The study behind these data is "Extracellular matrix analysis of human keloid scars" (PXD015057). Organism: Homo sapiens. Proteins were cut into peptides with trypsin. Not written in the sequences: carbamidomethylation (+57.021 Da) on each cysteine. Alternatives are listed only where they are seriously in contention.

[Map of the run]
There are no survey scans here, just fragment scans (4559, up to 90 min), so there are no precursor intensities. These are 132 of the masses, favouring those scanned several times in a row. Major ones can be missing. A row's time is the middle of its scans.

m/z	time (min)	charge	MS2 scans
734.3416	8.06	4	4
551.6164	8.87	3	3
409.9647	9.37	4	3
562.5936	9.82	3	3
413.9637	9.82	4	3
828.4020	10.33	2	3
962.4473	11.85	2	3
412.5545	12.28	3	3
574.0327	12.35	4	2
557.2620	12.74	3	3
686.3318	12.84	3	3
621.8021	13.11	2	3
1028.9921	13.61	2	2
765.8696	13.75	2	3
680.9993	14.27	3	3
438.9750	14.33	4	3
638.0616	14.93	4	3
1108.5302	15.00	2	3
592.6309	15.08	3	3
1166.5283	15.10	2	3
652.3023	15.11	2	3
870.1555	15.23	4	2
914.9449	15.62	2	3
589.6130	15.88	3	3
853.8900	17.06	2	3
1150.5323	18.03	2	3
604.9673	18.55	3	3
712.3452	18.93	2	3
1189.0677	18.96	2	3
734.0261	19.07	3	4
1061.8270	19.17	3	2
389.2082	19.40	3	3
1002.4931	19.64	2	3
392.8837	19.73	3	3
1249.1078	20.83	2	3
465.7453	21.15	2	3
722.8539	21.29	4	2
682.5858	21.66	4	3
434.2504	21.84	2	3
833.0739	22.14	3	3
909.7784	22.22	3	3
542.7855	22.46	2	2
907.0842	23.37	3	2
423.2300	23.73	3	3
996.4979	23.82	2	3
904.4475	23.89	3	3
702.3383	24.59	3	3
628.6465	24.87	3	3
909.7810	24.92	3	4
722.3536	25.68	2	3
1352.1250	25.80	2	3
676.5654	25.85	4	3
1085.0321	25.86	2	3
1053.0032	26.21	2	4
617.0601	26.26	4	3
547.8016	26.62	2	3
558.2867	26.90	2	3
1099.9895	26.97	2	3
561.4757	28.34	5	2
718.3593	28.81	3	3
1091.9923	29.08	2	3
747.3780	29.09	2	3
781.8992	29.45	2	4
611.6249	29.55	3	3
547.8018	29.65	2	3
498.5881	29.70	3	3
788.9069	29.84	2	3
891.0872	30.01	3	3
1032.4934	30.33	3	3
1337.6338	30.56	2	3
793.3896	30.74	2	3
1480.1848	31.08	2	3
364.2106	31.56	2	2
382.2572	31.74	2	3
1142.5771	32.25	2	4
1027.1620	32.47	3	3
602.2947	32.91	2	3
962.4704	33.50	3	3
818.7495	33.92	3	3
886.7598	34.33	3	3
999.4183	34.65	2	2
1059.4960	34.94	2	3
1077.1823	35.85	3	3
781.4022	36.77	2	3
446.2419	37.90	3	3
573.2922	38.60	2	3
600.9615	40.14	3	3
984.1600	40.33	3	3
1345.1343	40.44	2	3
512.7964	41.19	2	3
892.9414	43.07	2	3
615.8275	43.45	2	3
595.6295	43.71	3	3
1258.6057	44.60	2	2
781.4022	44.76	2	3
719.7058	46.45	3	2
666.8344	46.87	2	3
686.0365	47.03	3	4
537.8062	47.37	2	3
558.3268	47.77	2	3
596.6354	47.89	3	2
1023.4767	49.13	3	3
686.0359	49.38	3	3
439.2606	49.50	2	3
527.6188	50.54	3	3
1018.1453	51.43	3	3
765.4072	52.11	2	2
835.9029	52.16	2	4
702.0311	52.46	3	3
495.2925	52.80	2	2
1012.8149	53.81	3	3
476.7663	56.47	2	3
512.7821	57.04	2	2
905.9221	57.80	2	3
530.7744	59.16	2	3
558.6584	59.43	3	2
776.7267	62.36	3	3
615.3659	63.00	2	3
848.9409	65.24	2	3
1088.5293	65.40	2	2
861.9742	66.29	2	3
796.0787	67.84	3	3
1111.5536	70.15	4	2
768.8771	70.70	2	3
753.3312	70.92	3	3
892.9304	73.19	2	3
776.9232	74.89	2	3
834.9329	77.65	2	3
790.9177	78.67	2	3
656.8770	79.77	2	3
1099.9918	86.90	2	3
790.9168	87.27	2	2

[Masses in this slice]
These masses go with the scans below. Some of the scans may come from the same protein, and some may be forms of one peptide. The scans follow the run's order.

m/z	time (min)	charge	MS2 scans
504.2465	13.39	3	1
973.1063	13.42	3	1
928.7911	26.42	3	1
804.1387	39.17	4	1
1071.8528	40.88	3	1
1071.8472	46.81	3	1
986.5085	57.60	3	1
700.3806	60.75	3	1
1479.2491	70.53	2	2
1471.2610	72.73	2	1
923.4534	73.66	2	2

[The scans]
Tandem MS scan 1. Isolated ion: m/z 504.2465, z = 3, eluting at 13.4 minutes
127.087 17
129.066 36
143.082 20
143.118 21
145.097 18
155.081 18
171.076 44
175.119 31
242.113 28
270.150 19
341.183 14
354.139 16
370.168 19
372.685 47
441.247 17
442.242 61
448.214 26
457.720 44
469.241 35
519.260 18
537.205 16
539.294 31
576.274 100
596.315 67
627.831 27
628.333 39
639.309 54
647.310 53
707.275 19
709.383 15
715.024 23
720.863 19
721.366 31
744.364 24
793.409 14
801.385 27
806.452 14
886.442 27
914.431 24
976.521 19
Fragment assignments:
175.119 y1 +R
448.214 y4 +TGD
576.274 y6 +GA
647.310 y7 +A
744.364 y8 +P
372.685 y8++
801.385 y9 +G
914.431 y10 +P[+15.9949]
457.720 y10++
129.066 b2 +GA
242.113 b3 +P[+15.9949]
370.168 b5 +GA
469.241 b6 +V
441.247 a6
127.087 internal GP-CO
143.082 internal P[+15.9949]G-CO
155.081 internal GP
171.076 internal P[+15.9949]G
341.183 internal P[+15.9949]GAV
First choice: GAP[+15.9949]GAVGAP[+15.9949]GPAGATGDR - highly likely

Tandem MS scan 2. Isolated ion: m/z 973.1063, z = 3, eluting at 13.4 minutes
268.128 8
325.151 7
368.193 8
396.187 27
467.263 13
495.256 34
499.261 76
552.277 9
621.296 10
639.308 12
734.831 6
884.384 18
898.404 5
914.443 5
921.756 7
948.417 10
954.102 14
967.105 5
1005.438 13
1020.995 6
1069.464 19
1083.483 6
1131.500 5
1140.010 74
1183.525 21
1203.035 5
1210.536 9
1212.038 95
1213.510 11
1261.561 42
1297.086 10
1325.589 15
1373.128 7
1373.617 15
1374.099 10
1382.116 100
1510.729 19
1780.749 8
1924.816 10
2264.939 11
Fragment assignments:
499.261 y5
898.404 y9
1069.464 y11 +GN
734.831 y15++
884.384 y18++ +P[+15.9949]GE
948.417 y20++ +GA
1005.438 y21++ +N
1083.483 y23++ +GV
1140.010 y24++ +P[+15.9949]
1183.525 y25++ +S
1212.038 y26++ +G
1261.561 y27++ +V
1297.086 y28++ +A
1325.589 y29++ +G
1382.116 y30++ +P[+15.9949]
954.102 y31+++ +P
268.128 b3 +GPP[+15.9949]
325.151 b4 +G
396.187 b5 +A
495.256 b6 +V
552.277 b7 +G
639.308 b8 +S
1131.500 y24-NH3++
1203.035 y26-H2O++
1373.128 y30-H2O++
1373.617 y30-NH3++
621.296 b8-H2O
368.193 a5
467.263 a6
967.105 p-H2O+++
First choice: GPP[+15.9949]GAVGSP[+15.9949]GVNGAP[+15.9949]GEAGRDGNP[+15.9949]GNDGPP[+15.9949]GR - less likely

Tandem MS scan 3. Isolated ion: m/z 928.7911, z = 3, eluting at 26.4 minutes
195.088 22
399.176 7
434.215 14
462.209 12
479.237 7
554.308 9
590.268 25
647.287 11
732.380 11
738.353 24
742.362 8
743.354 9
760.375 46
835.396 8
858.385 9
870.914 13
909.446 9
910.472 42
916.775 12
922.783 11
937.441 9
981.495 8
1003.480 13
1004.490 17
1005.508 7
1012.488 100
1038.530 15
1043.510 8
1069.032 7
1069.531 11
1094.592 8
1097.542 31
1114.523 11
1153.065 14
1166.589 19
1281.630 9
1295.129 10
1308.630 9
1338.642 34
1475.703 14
Fragment assignments:
554.308 y6
910.472 y10
1038.530 y12 +GA
1166.589 y13 +Q
1281.630 y14 +D
1338.642 y15 +G
1475.703 y16 +H
738.353 y16++
835.396 y18++ +GH
870.914 y19++ +A
1004.490 y22++ +PGI
195.088 b2 +GH
479.237 b5 +NGL
462.209 b5-NH3
590.268 b6-NH3
647.287 b7-NH3
760.375 b8-NH3
922.783 p-H2O+++
First choice: GHNGLQGLPGIAGHHGDQGAP[+15.9949]GSVGPAGPR - less likely

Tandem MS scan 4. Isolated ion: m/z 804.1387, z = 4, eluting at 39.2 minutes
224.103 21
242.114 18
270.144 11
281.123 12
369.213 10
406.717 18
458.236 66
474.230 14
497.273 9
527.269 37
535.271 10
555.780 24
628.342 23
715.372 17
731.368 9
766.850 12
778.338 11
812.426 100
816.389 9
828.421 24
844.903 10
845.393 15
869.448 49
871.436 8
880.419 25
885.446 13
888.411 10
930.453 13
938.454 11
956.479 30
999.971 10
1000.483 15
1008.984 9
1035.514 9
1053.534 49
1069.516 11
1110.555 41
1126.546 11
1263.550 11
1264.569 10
Fragment assignments:
458.236 y4
628.342 y6 +GL
715.372 y7 +S
812.426 y8 +P
406.717 y8++
869.448 y9 +G
956.479 y10 +S
1053.534 y11 +P
527.269 y11++
1110.555 y12 +G
555.780 y12++
242.114 b3 +GPS
888.411 b20++
1035.514 y11-H2O
224.103 b3-H2O
281.123 b4-H2O
270.144 internal P[+15.9949]GV
369.213 internal P[+15.9949]GVV
497.273 internal P[+15.9949]GVVGA
First choice: GPSGPP[+15.9949]GP[+15.9949]DGNKGEP[+15.9949]GVVGAVGTAGPSGPSGLPGER - less likely; or GPSGP[+15.9949]P[+15.9949]GPDGNKGEP[+15.9949]GVVGAVGTAGPSGPSGLPGER - less likely; or GPSGPP[+15.9949]GPDGNKGEP[+15.9949]GVVGAVGTAGP[+15.9949]SGPSGLPGER - less likely

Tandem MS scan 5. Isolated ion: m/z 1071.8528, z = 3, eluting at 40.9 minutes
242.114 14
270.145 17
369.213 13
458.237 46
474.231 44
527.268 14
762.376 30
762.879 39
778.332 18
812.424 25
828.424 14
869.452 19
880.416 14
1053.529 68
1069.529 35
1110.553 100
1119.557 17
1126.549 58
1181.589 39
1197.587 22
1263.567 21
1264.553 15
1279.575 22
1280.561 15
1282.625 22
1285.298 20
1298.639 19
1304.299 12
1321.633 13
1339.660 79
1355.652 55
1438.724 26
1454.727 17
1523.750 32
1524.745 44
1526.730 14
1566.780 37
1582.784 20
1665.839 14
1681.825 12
Fragment assignments: -
First choice: not identified

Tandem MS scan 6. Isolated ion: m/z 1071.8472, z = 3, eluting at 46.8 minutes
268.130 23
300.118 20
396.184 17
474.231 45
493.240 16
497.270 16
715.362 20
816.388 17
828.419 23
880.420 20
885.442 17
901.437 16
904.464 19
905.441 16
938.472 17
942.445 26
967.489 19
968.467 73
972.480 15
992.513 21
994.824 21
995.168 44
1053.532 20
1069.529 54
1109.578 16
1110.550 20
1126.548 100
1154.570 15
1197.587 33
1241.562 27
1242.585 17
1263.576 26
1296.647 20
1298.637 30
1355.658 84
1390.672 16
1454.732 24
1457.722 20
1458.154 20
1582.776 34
Fragment assignments:
474.231 y4
828.419 y8
885.442 y9 +G
972.480 y10 +S
1069.529 y11 +P
1126.548 y12 +G
1197.587 y13 +A
1298.637 y14 +T
1355.658 y15 +G
1454.732 y16 +V
1582.776 y18 +GA
396.184 b5
1263.576 b14
816.388 b18++
880.420 b20++ +GA
967.489 y22-NH3++
268.130 internal GPP[+15.9949]
300.118 internal GEP[+15.9949]
497.270 internal P[+15.9949]GVVGA
First choice: GPSGPP[+15.9949]GPDGNKGEP[+15.9949]GVVGAVGTAGPSGPSGLP[+15.9949]GER - less likely

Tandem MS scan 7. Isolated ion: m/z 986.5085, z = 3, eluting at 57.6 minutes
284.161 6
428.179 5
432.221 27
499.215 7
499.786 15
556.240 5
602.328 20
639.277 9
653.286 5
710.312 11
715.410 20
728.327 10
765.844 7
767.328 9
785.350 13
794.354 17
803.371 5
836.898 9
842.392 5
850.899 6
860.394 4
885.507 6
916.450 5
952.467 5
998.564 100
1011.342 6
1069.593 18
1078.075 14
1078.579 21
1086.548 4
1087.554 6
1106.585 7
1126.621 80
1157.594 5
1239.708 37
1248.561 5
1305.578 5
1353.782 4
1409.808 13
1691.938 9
Fragment assignments:
432.221 y4
602.328 y6 +GL
715.410 y7 +L
885.507 y9 +GI
998.564 y10 +P[+15.9949]
499.786 y10++
1069.593 y11 +A
1126.621 y12 +G
1239.708 y13 +L
1409.808 y15 +GL
1691.938 y18 +GPQ
428.179 b5
499.215 b6 +A
556.240 b7 +G
728.327 b9 +TA
785.350 b10 +G
1078.075 y23-H2O++
1078.579 y23-NH3++
1106.585 y24-H2O++
639.277 b8-H2O
710.312 b9-H2O
767.328 b10-H2O
1248.561 b15-H2O
1305.578 b16-H2O
284.161 internal P[+15.9949]GI
First choice: GPSGEAGTAGPP[+15.9949]GTP[+15.9949]GPQGLLGAP[+15.9949]GILGLP[+15.9949]GSR - less likely

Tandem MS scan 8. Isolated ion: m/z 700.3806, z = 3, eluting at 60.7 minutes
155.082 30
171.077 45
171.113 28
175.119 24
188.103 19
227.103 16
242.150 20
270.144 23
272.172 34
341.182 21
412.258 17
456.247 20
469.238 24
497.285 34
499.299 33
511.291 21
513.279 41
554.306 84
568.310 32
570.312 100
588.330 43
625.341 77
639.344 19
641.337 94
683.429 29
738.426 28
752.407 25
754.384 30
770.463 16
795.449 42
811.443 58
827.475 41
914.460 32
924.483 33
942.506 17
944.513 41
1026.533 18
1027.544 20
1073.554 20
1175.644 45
Fragment assignments:
175.119 y1 +R
497.285 y5
554.306 y6 +G
625.341 y7 +A
1175.644 y13
588.330 y13++
171.113 b2 +GL
341.182 b4 +P[+15.9949]G
511.291 b6 +VA
568.310 b7 +G
639.344 b8 +A
738.426 b9 +V
795.449 b10 +G
924.483 b11 +E
242.150 internal GIA
270.144 internal P[+15.9949]GV
469.238 internal P[+15.9949]GVAGA
First choice: GLP[+15.9949]GVAGAVGEP[+15.9949]GPLGIAGPPGAR - more likely than not

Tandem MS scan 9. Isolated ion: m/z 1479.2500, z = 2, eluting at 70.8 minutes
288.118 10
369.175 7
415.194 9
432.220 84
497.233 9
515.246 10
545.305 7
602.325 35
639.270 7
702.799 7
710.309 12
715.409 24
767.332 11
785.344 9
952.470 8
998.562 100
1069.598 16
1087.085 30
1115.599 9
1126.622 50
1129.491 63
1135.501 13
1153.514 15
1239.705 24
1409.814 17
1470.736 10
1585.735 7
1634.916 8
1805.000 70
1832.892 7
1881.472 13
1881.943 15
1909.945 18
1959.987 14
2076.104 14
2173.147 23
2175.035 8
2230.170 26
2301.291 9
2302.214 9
Fragment assignments:
432.220 y4
545.305 y5 +L
602.325 y6 +G
715.409 y7 +L
998.562 y10 +P[+15.9949]GI
1069.598 y11 +A
1126.622 y12 +G
1239.705 y13 +L
1409.814 y15 +GL
1634.916 y17 +PQ
1805.000 y19 +P[+15.9949]G
2076.104 y22 +P[+15.9949]GT
2173.147 y23 +P
1087.085 y23++
2230.170 y24 +G
1115.599 y24++
785.344 b10
1153.514 b14
415.194 y4-NH3
639.270 b8-H2O
710.309 b9-H2O
767.332 b10-H2O
1135.501 b14-H2O
1470.736 p-NH3++
369.175 internal PP[+15.9949]GT
First choice: GPSGEAGTAGPP[+15.9949]GTP[+15.9949]GPQGLLGAP[+15.9949]GILGLP[+15.9949]GSR - less likely

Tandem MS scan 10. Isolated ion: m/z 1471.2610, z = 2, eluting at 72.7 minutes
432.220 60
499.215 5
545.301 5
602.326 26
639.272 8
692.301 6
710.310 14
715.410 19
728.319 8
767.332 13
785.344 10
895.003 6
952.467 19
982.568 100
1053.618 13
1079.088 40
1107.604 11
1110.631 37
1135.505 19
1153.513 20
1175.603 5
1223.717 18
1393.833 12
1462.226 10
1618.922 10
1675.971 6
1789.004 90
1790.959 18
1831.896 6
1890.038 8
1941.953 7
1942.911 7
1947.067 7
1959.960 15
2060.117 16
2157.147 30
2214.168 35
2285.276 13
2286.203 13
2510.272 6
Fragment assignments:
432.220 y4
545.301 y5 +L
602.326 y6 +G
715.410 y7 +L
982.568 y10 +PGI
1053.618 y11 +A
1110.631 y12 +G
1223.717 y13 +L
1393.833 y15 +GL
1618.922 y17 +PQ
1675.971 y18 +G
1789.004 y19 +P[+15.9949]
895.003 y19++
1890.038 y20 +T
1947.067 y21 +G
2060.117 y22 +P[+15.9949]
2157.147 y23 +P
1079.088 y23++
2214.168 y24 +G
1107.604 y24++
499.215 b6
728.319 b9 +GTA
785.344 b10 +G
1153.513 b14
1831.896 b21
1959.960 b23 +GA
2510.272 b29
639.272 b8-H2O
710.310 b9-H2O
767.332 b10-H2O
1135.505 b14-H2O
1941.953 b23-H2O
1942.911 b23-NH3
1462.226 p-H2O++
First choice: GPSGEAGTAGPP[+15.9949]GTP[+15.9949]GPQGLLGAPGILGLP[+15.9949]GSR - more likely than not

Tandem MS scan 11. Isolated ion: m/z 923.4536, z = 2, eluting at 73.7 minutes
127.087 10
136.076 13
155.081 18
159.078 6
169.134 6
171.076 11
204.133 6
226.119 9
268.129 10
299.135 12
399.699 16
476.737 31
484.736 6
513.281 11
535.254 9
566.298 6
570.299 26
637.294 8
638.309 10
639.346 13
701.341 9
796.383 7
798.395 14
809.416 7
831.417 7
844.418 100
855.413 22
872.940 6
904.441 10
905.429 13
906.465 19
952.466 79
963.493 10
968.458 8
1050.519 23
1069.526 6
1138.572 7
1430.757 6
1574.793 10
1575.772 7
Fragment assignments:
204.133 y2 +GK
639.346 y7
809.416 y9 +P[+15.9949]G
906.465 y10 +P
963.493 y11 +G
1050.519 y12 +S
1574.793 y18
844.418 y19++ +P[+15.9949]
872.940 y20++ +G
159.078 b2 +TG
796.383 b9
226.119 internal GPA
268.129 internal P[+15.9949]GP
299.135 internal GPSG
535.254 internal PP[+15.9949]GPP[+15.9949]G
First choice: TGP[+15.9949]P[+15.9949]GPSGISGPP[+15.9949]GPP[+15.9949]GPAGK - less likely; or TGPP[+15.9949]GP[+15.9949]SGISGPP[+15.9949]GPP[+15.9949]GPAGK - less likely

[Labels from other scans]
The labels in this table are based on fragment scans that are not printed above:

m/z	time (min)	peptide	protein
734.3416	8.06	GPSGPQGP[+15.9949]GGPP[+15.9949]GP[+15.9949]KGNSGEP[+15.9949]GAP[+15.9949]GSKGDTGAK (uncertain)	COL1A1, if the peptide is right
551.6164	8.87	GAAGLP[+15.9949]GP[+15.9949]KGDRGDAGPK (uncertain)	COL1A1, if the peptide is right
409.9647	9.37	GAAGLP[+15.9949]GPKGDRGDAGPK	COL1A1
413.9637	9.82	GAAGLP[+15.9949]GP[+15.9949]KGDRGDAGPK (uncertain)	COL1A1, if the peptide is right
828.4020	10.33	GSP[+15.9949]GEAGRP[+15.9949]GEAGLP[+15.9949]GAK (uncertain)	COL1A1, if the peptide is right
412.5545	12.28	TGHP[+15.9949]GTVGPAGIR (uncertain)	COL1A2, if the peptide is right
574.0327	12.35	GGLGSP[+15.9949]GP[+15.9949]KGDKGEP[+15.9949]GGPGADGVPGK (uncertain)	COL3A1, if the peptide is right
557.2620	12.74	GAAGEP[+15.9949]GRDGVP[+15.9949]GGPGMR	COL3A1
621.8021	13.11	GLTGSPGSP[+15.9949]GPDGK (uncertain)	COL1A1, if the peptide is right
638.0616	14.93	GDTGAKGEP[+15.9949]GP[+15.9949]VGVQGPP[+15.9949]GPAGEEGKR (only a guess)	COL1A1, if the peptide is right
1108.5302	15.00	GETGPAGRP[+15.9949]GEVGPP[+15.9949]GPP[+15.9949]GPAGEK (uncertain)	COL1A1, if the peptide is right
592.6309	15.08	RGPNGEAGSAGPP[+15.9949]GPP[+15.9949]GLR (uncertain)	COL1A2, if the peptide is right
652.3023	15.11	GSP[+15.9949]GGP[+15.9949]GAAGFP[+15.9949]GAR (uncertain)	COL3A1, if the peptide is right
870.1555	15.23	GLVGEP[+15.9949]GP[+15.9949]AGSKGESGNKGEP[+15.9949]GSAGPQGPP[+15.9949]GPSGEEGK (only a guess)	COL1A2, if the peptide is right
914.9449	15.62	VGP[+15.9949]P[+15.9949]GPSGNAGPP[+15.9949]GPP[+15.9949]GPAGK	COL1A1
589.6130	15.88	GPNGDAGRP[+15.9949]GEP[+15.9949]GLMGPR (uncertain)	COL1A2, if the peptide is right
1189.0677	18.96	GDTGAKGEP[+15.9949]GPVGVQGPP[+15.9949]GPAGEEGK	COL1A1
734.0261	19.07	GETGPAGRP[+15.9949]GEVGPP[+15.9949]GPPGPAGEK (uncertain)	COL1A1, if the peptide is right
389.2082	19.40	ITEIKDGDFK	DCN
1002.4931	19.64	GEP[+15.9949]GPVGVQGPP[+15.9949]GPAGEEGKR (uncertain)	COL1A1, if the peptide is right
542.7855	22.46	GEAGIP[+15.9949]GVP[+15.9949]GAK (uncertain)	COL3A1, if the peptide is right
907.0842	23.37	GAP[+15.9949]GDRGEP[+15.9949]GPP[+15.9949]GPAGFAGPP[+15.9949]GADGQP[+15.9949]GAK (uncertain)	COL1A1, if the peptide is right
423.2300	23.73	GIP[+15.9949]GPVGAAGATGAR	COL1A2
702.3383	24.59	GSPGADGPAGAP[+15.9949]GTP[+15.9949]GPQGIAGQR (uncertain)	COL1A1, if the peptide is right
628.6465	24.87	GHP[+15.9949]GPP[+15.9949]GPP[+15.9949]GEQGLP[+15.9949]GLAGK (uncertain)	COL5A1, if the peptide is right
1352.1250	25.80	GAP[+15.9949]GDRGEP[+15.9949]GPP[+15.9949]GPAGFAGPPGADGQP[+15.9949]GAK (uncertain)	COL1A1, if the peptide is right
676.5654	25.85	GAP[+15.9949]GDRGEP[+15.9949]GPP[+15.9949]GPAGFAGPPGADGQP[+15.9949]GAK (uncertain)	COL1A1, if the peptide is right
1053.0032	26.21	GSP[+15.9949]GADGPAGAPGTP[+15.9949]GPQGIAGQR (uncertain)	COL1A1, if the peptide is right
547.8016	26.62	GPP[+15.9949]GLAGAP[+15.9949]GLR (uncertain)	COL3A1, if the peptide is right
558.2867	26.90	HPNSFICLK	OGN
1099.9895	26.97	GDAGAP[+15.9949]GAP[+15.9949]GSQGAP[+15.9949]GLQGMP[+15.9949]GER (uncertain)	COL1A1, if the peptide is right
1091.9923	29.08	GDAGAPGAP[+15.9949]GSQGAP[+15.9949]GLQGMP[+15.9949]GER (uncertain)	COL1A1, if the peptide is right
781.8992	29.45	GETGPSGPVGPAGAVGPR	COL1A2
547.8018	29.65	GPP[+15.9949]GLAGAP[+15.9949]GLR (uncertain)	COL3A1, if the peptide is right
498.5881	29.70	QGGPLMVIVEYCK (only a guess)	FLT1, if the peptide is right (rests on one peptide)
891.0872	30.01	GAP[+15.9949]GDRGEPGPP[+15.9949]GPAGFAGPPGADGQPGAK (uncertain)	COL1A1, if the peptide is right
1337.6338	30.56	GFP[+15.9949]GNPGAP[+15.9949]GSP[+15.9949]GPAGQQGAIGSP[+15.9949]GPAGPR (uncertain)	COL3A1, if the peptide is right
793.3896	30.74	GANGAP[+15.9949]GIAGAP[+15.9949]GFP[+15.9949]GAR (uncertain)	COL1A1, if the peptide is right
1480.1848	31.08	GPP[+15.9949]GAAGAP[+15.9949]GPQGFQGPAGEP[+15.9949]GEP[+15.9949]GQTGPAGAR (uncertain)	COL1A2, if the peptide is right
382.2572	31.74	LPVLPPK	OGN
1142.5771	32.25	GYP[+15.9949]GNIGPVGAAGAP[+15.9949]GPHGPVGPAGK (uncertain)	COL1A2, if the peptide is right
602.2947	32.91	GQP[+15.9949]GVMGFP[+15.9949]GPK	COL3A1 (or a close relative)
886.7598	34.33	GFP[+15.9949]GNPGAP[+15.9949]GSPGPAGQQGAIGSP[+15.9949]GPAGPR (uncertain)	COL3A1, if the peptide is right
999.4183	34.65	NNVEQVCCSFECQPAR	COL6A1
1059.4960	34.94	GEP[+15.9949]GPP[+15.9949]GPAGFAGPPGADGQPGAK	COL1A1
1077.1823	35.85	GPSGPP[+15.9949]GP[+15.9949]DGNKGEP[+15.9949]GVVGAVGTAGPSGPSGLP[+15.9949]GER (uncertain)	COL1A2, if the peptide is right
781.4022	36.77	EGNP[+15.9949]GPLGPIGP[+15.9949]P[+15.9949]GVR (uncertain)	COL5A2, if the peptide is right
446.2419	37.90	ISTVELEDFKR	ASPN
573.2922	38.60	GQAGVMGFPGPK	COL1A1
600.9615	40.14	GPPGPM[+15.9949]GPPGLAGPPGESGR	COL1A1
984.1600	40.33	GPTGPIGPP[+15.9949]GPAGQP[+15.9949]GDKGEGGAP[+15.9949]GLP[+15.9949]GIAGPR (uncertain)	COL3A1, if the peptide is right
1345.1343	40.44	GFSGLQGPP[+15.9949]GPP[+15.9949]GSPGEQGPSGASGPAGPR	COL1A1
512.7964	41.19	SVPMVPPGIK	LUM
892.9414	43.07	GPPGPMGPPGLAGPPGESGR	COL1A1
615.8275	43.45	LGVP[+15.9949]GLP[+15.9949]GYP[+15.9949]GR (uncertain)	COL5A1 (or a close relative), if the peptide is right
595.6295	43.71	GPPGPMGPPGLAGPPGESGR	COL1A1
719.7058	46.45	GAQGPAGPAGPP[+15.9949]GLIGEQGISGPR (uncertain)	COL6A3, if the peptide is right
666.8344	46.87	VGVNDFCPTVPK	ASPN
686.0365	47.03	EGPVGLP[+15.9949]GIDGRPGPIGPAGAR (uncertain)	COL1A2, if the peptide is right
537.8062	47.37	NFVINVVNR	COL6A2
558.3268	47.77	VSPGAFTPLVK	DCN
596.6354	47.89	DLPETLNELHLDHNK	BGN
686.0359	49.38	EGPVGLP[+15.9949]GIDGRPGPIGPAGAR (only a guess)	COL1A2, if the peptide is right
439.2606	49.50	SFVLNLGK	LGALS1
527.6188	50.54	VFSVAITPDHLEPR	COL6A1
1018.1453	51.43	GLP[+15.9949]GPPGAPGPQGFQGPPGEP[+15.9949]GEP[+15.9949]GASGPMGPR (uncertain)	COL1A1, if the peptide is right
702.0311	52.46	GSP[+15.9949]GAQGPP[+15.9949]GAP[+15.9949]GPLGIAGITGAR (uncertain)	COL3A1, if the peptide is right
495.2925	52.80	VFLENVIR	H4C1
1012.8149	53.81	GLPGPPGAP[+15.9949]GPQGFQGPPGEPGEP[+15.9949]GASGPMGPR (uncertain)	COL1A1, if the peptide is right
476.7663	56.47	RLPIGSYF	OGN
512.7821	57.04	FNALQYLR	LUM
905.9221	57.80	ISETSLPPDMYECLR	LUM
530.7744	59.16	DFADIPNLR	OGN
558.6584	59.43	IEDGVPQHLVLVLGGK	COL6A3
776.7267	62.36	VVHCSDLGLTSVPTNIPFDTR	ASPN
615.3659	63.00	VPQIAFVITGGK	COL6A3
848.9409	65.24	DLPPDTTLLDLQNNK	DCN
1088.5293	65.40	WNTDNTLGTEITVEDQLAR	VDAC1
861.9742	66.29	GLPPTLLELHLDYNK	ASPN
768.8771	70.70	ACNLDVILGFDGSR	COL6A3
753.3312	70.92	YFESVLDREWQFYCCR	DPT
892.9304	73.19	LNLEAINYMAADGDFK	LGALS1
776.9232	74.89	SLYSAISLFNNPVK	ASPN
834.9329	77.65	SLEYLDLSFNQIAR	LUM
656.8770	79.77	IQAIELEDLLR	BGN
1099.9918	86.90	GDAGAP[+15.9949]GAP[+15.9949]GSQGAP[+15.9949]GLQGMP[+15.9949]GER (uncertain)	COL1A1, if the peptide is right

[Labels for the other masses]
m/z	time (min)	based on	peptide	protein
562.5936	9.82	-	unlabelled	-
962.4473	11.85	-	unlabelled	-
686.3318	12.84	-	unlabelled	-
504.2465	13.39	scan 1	GAP[+15.9949]GAVGAP[+15.9949]GPAGATGDR	COL1A2
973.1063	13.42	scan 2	GPP[+15.9949]GAVGSP[+15.9949]GVNGAP[+15.9949]GEAGRDGNP[+15.9949]GNDGPP[+15.9949]GR (only a guess)	COL1A2, if the peptide is right
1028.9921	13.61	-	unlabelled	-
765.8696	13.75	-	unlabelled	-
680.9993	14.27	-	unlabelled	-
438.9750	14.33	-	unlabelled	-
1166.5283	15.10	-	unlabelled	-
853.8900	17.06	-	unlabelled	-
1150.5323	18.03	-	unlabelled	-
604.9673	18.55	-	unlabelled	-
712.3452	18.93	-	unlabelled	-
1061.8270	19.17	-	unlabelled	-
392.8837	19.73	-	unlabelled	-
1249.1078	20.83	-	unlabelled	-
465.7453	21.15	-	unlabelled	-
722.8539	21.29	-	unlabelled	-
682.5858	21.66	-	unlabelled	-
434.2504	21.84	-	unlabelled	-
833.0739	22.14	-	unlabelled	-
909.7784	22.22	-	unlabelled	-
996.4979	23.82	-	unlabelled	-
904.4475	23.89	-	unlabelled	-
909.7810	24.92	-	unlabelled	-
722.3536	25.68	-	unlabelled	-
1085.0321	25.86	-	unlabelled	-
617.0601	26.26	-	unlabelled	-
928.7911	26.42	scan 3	GHNGLQGLPGIAGHHGDQGAP[+15.9949]GSVGPAGPR (only a guess)	COL1A2, if the peptide is right
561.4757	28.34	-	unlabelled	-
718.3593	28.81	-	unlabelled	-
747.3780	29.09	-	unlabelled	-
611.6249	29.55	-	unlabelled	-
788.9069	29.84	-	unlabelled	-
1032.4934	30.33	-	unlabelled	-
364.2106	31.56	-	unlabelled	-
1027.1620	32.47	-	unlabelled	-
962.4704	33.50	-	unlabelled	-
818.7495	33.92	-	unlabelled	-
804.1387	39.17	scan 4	GPSGPP[+15.9949]GP[+15.9949]DGNKGEP[+15.9949]GVVGAVGTAGPSGPSGLPGER (only a guess)	COL1A2, if the peptide is right
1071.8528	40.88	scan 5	unlabelled	-
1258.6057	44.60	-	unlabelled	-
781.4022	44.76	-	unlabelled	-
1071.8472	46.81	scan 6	GPSGPP[+15.9949]GPDGNKGEP[+15.9949]GVVGAVGTAGPSGPSGLP[+15.9949]GER (only a guess)	COL1A2, if the peptide is right
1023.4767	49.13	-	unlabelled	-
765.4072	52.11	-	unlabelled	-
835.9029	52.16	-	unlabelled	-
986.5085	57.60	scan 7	GPSGEAGTAGPP[+15.9949]GTP[+15.9949]GPQGLLGAP[+15.9949]GILGLP[+15.9949]GSR (only a guess)	COL1A2, if the peptide is right
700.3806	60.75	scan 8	GLP[+15.9949]GVAGAVGEP[+15.9949]GPLGIAGPPGAR (uncertain)	COL1A2, if the peptide is right
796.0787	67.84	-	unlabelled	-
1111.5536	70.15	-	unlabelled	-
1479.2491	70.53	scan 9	GPSGEAGTAGPP[+15.9949]GTP[+15.9949]GPQGLLGAP[+15.9949]GILGLP[+15.9949]GSR (only a guess)	COL1A2, if the peptide is right
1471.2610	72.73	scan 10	GPSGEAGTAGPP[+15.9949]GTP[+15.9949]GPQGLLGAPGILGLP[+15.9949]GSR (uncertain)	COL1A2, if the peptide is right
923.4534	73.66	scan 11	TGP[+15.9949]P[+15.9949]GPSGISGPP[+15.9949]GPP[+15.9949]GPAGK (only a guess)	COL1A2, if the peptide is right
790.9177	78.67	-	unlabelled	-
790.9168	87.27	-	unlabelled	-